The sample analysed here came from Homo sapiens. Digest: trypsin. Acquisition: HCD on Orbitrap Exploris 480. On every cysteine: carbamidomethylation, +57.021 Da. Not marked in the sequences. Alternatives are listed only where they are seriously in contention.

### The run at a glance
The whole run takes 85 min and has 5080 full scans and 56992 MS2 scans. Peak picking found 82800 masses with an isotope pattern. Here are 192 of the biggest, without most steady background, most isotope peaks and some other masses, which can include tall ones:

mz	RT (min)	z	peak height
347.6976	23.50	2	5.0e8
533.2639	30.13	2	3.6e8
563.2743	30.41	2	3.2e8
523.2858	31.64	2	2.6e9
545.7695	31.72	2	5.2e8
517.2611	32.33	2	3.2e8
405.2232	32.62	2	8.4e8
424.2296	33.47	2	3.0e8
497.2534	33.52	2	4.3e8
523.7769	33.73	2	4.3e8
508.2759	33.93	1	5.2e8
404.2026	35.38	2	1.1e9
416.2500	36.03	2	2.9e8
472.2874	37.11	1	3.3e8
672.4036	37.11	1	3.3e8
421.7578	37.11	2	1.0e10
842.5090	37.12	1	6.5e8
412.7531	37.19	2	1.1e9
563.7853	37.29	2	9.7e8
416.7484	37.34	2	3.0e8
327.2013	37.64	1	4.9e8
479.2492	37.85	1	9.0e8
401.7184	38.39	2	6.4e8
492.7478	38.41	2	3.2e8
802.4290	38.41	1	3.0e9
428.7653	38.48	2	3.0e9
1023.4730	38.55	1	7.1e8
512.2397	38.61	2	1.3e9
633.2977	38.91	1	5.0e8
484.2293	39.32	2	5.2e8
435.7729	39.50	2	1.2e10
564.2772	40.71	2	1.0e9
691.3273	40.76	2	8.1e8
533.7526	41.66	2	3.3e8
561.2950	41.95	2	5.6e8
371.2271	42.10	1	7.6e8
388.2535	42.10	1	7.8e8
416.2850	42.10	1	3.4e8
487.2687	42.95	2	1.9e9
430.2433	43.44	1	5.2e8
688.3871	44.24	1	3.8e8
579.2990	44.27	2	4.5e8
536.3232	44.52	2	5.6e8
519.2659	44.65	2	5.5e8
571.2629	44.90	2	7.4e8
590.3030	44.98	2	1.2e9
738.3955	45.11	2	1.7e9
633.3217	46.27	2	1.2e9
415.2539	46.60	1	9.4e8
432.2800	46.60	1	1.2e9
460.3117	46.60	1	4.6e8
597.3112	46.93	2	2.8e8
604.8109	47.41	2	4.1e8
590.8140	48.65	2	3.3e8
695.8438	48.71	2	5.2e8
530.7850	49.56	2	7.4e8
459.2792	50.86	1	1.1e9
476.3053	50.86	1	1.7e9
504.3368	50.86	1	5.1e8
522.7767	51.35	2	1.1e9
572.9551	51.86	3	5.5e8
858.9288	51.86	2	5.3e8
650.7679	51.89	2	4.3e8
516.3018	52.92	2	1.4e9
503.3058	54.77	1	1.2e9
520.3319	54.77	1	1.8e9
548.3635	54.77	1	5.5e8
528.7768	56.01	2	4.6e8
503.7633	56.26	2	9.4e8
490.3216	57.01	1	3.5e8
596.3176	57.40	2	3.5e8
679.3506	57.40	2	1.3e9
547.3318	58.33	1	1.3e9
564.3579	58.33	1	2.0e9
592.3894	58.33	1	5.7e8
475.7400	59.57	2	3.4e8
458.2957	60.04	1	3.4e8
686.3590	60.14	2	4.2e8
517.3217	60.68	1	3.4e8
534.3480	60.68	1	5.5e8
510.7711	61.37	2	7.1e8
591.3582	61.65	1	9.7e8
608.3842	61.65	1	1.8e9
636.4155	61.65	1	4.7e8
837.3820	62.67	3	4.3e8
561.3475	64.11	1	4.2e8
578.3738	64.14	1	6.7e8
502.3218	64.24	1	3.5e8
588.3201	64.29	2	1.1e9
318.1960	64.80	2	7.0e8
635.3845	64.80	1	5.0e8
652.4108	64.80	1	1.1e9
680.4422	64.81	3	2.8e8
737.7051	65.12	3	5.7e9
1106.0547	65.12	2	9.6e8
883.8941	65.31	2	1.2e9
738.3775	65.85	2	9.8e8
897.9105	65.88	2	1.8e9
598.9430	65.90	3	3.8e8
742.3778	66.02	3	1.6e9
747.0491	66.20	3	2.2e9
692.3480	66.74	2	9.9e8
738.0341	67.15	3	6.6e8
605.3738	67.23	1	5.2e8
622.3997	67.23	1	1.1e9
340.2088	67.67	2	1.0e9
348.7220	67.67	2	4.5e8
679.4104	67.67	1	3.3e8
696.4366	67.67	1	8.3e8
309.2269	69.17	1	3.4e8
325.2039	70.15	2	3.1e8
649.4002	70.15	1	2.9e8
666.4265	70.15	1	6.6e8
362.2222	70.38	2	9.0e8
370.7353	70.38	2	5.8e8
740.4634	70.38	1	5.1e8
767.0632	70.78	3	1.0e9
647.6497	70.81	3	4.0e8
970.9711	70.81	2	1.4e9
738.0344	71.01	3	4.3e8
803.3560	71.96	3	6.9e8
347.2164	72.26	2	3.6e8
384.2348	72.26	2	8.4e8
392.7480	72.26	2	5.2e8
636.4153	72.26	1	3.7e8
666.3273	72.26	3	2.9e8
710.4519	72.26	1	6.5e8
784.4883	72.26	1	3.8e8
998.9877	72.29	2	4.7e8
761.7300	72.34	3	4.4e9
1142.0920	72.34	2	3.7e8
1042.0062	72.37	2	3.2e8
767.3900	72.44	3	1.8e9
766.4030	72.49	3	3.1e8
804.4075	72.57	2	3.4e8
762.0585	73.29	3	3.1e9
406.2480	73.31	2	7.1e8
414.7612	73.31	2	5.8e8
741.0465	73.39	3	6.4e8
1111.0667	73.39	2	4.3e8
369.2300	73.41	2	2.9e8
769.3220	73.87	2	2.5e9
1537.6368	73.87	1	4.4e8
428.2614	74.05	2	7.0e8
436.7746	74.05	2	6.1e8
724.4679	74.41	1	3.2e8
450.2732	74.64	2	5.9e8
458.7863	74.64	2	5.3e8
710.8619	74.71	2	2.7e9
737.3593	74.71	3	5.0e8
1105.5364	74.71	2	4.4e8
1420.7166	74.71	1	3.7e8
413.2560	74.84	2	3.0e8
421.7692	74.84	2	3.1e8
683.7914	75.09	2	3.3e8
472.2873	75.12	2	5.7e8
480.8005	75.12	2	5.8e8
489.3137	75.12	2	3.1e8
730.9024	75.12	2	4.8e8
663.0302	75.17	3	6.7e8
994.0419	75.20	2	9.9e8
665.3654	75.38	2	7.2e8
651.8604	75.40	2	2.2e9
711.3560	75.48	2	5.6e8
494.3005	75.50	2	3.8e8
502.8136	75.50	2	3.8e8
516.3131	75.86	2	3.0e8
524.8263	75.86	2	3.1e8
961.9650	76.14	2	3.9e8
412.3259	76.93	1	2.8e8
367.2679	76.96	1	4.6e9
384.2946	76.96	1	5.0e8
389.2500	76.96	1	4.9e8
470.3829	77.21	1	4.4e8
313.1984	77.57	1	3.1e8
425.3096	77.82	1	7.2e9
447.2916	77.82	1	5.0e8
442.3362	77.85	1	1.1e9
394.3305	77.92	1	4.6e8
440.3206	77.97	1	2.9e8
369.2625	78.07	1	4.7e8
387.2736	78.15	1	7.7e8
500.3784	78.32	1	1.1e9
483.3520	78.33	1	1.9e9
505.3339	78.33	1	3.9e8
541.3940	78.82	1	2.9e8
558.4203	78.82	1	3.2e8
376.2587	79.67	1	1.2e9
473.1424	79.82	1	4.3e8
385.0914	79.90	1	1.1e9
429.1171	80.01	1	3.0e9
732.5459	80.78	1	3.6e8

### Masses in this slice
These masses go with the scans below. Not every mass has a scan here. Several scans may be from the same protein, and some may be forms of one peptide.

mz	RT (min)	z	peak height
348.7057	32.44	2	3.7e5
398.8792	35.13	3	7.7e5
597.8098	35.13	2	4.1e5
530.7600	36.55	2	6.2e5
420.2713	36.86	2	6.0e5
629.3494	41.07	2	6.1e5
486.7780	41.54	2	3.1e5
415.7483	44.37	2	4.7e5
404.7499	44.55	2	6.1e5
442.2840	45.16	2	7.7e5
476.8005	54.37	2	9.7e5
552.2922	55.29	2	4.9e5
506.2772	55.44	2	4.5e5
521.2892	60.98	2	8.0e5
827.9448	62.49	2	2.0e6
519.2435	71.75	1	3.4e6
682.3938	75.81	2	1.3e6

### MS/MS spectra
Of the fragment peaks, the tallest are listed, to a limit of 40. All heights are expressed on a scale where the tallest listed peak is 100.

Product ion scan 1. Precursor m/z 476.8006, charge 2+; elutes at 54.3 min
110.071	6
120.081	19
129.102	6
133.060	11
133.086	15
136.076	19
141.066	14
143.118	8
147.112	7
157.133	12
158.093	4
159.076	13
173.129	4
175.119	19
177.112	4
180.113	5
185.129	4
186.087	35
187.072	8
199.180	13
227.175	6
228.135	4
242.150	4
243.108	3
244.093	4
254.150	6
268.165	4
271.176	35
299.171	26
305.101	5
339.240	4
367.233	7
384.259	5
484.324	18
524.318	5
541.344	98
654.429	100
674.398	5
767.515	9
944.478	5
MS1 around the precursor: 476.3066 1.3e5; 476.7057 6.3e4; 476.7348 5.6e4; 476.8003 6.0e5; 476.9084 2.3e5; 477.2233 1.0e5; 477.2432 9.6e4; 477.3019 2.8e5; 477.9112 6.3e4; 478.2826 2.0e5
Peak identities: 175.12 y1 +R, 484.32 y4 +PLV, 541.34 y5 +G, 271.18 y5^2, 654.43 y6 +L, 767.52 y7 +I, 384.26 y7^2, 186.09 b3 +GGA, 299.17 b4 +I, 524.32 y5-NH3, 158.09 a3, 157.13 int AI-CO, 185.13 int AI, 199.18 int IL-CO, 227.18 int IL, 242.15 int GAI, 268.17 int LGP, 367.23 int GPLV
Proposed peptide: GGAILGPLVR
Conf.: high, 99%

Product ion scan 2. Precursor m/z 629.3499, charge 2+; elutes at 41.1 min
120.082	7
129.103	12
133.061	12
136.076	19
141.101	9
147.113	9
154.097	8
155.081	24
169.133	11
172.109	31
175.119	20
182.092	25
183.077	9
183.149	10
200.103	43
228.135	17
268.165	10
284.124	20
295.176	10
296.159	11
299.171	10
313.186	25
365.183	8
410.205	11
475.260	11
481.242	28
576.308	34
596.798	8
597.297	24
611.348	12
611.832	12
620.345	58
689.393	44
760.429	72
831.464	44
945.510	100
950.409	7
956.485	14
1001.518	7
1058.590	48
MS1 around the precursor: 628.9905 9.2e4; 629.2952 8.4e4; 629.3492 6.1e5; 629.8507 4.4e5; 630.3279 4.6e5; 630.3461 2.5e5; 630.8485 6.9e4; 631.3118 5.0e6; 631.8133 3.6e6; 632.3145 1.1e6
Peak identities: 175.12 y1 +R, 475.26 y4 +QAT, 576.31 y5 +T, 689.39 y6 +L, 760.43 y7 +A, 831.46 y8 +A, 945.51 y9 +N, 1058.59 y10 +I, 200.10 b2 +QA, 313.19 b3 +I, 182.09 b2-H2O, 183.08 b2-NH3, 295.18 b3-H2O, 296.16 b3-NH3, 410.21 b4-NH3, 481.24 b5-NH3, 172.11 a2, 620.35 p-H2O^2, 228.14 int IN, 299.17 int AIN
Proposed peptide: QAINAALTQATR
Conf.: high, 99%

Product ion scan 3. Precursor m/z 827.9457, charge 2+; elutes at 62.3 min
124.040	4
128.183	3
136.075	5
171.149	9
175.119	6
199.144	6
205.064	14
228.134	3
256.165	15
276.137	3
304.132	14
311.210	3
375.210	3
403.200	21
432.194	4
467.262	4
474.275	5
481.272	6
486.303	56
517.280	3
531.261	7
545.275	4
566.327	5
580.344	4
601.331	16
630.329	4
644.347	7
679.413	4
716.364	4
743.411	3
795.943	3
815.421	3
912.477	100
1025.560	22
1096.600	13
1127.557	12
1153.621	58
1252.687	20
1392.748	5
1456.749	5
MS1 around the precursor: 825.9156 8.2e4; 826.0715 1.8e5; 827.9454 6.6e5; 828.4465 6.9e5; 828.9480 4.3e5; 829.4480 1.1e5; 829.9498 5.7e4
Peak identities: 175.12 y1 +R, 486.30 y4 +PTL, 601.33 y5 +D, 716.36 y6 +D, 815.42 y7 +V, 912.48 y8 +P, 1025.56 y9 +L, 1096.60 y10 +A, 1153.62 y11 +G, 1252.69 y12 +V, 1456.75 y14 +GM(ox), 199.14 b2 +VV, 256.17 b3 +G, 403.20 b4 +M(ox), 630.33 b7 +VGA, 743.41 b8 +L, 1392.75 y14-CH4SO, 566.33 b7-CH4SO, 679.41 b8-CH4SO, 171.15 a2, 795.94 p-CH4SO^2, 205.06 int GM(ox), 228.13 int VGA, 304.13 int VGM(ox)
Proposed peptide: VVGM(ox)VGALPVDDPTLR
Conf.: high, 99%

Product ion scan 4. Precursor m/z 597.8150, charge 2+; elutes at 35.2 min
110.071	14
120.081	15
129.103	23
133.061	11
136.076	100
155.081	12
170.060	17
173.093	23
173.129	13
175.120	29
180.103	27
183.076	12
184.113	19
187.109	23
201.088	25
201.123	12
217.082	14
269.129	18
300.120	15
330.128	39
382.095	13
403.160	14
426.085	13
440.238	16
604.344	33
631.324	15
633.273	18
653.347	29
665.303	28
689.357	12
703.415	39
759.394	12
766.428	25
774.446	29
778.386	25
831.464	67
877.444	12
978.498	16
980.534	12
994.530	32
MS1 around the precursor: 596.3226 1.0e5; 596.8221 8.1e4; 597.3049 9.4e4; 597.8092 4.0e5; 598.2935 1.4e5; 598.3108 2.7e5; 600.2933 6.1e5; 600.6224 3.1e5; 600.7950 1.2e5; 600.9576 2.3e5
Peak identities: 175.12 y1 +R, 440.24 y4 +AGH, 653.35 y6 +NV, 766.43 y7 +I, 980.53 y9 +DV, 330.13 b3 +VDD, 187.11 a2, 110.07 imm(H)
Proposed peptide: VDDVINVAGHR
Conf.: fairly high, 95%

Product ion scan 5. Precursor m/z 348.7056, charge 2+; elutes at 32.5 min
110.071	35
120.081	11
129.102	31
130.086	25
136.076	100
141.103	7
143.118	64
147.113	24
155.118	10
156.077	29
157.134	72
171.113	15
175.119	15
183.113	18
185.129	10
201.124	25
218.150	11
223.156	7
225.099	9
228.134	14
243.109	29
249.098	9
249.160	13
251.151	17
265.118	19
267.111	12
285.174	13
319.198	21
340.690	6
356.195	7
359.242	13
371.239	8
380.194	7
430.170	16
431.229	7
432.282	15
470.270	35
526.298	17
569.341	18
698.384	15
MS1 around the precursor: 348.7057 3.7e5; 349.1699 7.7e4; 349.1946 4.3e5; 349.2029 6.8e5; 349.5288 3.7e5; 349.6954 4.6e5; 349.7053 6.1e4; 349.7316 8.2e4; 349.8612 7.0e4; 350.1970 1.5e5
Peak identities: 156.08 y1 +H, 243.11 y2 +S, 356.20 y3 +I, 526.30 y5 +GL, 171.11 b2 +AV, 228.13 b3 +G, 225.10 y2-H2O, 143.12 a2, 110.07 imm(H)
Proposed peptide: AVGLISH
Conf.: fairly high, 95%

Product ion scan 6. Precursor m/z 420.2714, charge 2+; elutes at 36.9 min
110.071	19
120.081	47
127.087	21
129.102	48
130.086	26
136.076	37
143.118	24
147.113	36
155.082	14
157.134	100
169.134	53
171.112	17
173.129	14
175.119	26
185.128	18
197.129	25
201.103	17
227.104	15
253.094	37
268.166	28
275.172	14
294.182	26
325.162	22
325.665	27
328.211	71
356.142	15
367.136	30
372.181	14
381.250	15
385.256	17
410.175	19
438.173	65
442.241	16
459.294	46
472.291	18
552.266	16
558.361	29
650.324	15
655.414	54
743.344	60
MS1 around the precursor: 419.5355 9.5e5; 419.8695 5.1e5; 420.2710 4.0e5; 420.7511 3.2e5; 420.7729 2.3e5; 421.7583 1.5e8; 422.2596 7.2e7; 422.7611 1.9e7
Peak identities: 147.11 y1 +K, 275.17 y2 +Q, 459.29 y4 +AL, 558.36 y5 +V, 655.41 y6 +P, 328.21 y6^2, 185.13 b2 +AI, 381.25 b4 +PV, 129.10 y1-H2O, 130.09 y1-NH3, 157.13 a2, 268.17 int PVA
Proposed peptide: AIPVALQK
Conf.: high, 99%

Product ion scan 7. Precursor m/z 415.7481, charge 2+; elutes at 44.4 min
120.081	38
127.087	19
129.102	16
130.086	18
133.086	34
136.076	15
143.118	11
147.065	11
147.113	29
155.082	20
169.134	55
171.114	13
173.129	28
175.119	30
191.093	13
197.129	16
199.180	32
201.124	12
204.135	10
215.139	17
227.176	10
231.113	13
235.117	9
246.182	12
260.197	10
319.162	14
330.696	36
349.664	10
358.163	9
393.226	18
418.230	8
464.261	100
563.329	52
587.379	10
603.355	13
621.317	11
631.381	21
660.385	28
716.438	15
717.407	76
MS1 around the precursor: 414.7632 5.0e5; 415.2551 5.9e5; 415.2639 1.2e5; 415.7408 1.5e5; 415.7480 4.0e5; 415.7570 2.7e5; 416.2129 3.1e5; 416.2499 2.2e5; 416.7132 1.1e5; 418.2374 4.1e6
Peak identities: 175.12 y1 +R, 393.23 y3 +AF, 464.26 y4 +A, 563.33 y5 +V, 660.39 y6 +P, 330.70 y6^2, 717.41 y7 +G, 171.11 b2 +IG, 143.12 a2, 127.09 int GP-CO, 155.08 int GP, 169.13 int PV-CO, 197.13 int PV, 120.08 imm(F)
Proposed peptide: IGPVAAFR
Conf.: high, 99%

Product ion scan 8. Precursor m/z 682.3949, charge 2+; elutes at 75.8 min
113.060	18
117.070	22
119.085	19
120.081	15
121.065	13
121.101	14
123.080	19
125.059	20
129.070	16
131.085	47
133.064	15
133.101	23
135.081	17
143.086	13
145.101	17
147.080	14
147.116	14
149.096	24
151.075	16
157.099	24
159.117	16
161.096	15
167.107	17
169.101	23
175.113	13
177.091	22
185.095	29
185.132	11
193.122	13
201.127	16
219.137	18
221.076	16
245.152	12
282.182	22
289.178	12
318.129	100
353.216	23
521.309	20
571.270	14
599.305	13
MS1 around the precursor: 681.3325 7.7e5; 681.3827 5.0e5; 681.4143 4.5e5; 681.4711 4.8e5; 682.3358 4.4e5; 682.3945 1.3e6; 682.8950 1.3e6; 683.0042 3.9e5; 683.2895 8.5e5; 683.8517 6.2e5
Peak identities: 221.08 y2 +SD, 318.13 y3 +P, 599.31 y6 +PAL
Proposed peptide: LLPALASVPALPSD
Conf.: low, 50%

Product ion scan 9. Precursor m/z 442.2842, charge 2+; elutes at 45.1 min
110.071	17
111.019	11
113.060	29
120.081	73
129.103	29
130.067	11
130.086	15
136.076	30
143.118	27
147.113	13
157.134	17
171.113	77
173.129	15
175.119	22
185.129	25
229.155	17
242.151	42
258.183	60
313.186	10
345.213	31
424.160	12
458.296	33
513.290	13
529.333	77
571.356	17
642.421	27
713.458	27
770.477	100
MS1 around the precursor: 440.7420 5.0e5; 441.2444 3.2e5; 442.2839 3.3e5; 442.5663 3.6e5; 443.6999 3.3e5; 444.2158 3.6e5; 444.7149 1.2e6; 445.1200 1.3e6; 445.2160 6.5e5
Peak identities: 147.11 y1 +K, 458.30 y4 +P(ox)VV, 529.33 y5 +A, 642.42 y6 +L, 242.15 b2 +QI, 129.10 y1-H2O, 130.09 y1-NH3, 229.16 y2-NH3
Proposed peptide: QILAP(ox)VVK
Conf.: very low, 35%
Alternative assignments: QLLAP(ox)VVK (very low, 35%)
I/L variants: identical fragment masses.

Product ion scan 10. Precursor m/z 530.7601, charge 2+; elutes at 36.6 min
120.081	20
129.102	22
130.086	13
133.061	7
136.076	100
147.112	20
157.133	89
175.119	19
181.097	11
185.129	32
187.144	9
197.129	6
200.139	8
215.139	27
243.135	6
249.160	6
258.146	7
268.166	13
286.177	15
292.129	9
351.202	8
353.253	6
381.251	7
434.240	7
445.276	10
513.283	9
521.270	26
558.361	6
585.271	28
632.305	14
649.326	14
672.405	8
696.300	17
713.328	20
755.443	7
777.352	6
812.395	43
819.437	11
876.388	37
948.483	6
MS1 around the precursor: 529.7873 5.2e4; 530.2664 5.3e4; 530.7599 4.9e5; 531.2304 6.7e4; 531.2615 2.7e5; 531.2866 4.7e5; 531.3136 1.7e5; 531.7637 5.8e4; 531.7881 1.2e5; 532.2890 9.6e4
Peak identities: 147.11 y1 +K, 351.20 y3 +GF, 585.27 y5 +SM(ox), 713.33 y6 +Q, 876.39 y7 +Y, 185.13 b2 +AL, 129.10 y1-H2O, 130.09 y1-NH3, 434.24 y4-CH4SO, 521.27 y5-CH4SO, 649.33 y6-CH4SO, 696.30 y6-NH3, 812.40 y7-CH4SO, 157.13 a2, 292.13 int YQ, 120.08 imm(F), 136.08 imm(Y)
Proposed peptide: ALYQSM(ox)GFK
Conf.: high, 99%

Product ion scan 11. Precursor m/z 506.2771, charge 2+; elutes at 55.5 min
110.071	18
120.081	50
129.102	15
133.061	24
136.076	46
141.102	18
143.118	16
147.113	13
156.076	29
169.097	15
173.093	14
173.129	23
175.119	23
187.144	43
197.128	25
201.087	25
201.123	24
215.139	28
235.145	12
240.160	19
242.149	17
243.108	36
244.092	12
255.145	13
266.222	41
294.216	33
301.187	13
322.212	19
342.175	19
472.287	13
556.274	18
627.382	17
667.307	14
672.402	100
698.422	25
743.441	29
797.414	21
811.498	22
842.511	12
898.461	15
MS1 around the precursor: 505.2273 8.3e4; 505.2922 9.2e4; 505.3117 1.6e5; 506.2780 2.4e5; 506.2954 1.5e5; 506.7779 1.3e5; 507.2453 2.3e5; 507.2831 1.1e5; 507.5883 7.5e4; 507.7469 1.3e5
Peak identities: 156.08 y1 +H, 243.11 y2 +S, 342.18 y3 +V, 556.27 y5 +DV, 797.41 y7 +LQ, 898.46 y8 +T, 215.14 b2 +IT, 667.31 y6-NH3, 197.13 b2-H2O, 187.14 a2, 110.07 imm(H)
Proposed peptide: ITLQDVVSH
Conf.: high, 99%

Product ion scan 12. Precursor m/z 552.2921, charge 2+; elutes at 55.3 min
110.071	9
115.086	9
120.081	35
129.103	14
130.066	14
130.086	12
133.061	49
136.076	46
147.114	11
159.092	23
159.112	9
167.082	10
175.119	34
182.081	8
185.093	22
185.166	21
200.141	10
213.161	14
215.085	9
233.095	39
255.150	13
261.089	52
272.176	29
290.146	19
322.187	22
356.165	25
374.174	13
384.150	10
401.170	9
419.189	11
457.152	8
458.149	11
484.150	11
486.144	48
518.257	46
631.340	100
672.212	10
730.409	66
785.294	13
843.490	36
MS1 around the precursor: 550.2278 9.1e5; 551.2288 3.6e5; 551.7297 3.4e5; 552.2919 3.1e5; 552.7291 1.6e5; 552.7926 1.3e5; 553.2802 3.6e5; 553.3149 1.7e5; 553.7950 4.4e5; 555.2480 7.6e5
Peak identities: 175.12 y1 +R, 290.15 y2 +D, 419.19 y3 +E, 518.26 y4 +V, 631.34 y5 +I, 730.41 y6 +V, 843.49 y7 +L, 261.09 b2 +EM, 374.17 b3 +L, 356.17 b3-H2O, 233.10 a2, 185.17 int LV-CO, 213.16 int LV
Proposed peptide: EMLVIVEDR
Conf.: high, 99%

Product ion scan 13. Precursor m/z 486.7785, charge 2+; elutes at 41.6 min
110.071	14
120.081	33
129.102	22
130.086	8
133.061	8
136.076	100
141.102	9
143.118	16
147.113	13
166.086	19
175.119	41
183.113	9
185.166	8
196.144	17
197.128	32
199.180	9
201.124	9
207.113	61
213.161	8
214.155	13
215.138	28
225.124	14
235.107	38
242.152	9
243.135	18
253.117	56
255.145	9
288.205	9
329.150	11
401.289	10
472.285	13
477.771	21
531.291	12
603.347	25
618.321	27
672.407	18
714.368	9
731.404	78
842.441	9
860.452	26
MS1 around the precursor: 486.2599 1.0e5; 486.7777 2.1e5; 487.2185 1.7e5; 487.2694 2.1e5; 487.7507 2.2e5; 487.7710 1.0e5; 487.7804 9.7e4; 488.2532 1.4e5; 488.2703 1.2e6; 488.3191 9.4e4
Peak identities: 175.12 y1 +R, 288.21 y2 +L, 401.29 y3 +L, 603.35 y5 +SD, 731.40 y6 +Q, 242.15 b2 +QL, 714.37 y6-NH3, 225.12 b2-NH3, 214.16 a2, 477.77 p-H2O^2
Proposed peptide: QLQSDLLR
Conf.: high, 98%

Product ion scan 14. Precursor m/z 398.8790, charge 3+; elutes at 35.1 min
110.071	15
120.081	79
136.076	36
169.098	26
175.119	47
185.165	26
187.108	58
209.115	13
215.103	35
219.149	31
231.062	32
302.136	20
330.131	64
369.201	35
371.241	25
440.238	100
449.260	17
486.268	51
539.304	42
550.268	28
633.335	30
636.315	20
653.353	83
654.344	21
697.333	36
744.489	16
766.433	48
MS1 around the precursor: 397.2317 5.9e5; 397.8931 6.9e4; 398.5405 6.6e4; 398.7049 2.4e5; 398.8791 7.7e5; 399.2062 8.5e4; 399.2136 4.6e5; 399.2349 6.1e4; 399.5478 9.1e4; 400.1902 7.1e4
The same neutral mass as scan 4, in a different charge state and at about the same time. Recurring here: scan 4's b3, y1, y4, y6 and y7.
Peak identities: 175.12 y1 +R, 369.20 y3 +GH, 440.24 y4 +A, 539.30 y5 +V, 653.35 y6 +N, 766.43 y7 +I, 215.10 b2 +VD, 330.13 b3 +D, 636.32 y6-NH3, 187.11 a2, 302.14 a3, 231.06 int DD, 110.07 imm(H)
Proposed peptide: VDDVINVAGHR
Conf.: high, 99%

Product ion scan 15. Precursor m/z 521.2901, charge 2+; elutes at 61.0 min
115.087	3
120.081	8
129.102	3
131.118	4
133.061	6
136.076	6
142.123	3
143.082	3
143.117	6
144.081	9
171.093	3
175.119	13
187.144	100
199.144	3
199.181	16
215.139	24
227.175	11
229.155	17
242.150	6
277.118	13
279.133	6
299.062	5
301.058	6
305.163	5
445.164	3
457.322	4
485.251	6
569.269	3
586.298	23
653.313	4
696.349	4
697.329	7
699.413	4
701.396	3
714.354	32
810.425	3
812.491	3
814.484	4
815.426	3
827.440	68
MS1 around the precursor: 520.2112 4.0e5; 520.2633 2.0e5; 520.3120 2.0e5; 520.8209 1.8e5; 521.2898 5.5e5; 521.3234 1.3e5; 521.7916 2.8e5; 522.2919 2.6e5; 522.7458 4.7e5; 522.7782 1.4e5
Peak identities: 175.12 y1 +R, 485.25 y3 +YF, 586.30 y4 +T, 714.35 y5 +Q, 827.44 y6 +L, 215.14 b2 +TI, 305.16 y2-NH3, 569.27 y4-NH3, 696.35 y5-H2O, 697.33 y5-NH3, 187.14 a2, 199.18 int IL-CO, 227.18 int IL, 242.15 int LQ, 120.08 imm(F), 136.08 imm(Y)
Proposed peptide: TILQTYFR
Conf.: high, 99%

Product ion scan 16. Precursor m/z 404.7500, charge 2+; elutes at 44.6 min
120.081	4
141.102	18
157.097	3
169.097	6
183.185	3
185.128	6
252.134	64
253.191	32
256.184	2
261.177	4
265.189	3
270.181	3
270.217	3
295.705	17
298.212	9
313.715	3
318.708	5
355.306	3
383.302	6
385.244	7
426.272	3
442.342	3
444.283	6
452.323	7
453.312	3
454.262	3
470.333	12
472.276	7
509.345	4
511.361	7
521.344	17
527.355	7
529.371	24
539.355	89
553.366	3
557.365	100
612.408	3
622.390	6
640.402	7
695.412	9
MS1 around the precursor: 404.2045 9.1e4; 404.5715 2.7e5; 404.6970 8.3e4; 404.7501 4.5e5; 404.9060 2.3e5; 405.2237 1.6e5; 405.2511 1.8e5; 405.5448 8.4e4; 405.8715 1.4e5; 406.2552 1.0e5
Peak identities: no assignments
Proposed peptide: no reliable match

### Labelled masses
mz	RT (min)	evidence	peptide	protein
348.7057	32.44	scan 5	AVGLISH	AUH
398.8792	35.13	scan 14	VDDVINVAGHR	ACSS3
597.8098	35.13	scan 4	VDDVINVAGHR	ACSS3
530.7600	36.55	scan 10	ALYQSM(ox)GFK	NAT8
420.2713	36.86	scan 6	AIPVALQK	ACAA1
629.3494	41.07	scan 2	QAINAALTQATR	CDHR2
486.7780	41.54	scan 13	QLQSDLLR	GALM
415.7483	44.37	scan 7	IGPVAAFR	ACSS3
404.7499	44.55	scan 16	unknown	-
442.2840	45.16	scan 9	QILAP(ox)VVK (only a guess)	IQGAP1 (or a close relative), if the peptide is right
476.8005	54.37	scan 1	GGAILGPLVR	SLC22A12
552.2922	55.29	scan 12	EMLVIVEDR	CDHR2
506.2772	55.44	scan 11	ITLQDVVSH	IQGAP1
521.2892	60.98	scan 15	TILQTYFR	ATP6V1G1
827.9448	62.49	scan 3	VVGM(ox)VGALPVDDPTLR	NAT8
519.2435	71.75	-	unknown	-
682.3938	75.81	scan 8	LLPALASVPALPSD (uncertain)	ACY1, if the peptide is right

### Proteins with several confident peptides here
- Scans 2 and 12: 2 peptides of Cadherin-related family member 2 (CDHR2, Q9BYE9). These scans cover residues 109-117 and 1065-1076 of its 1310 residues.
- Scans 3 and 10: 2 peptides of N-acetyltransferase 8 (NAT8, Q9UHE5). These scans cover residues 118-133 and 186-194 of its 227 residues.
- Scans 4, 7 and 14: 2 peptides of Acyl-CoA synthetase short-chain family member 3, mitochondrial (ACSS3, Q9H6R3). These scans cover residues 555-565 and 627-634 of its 686 residues.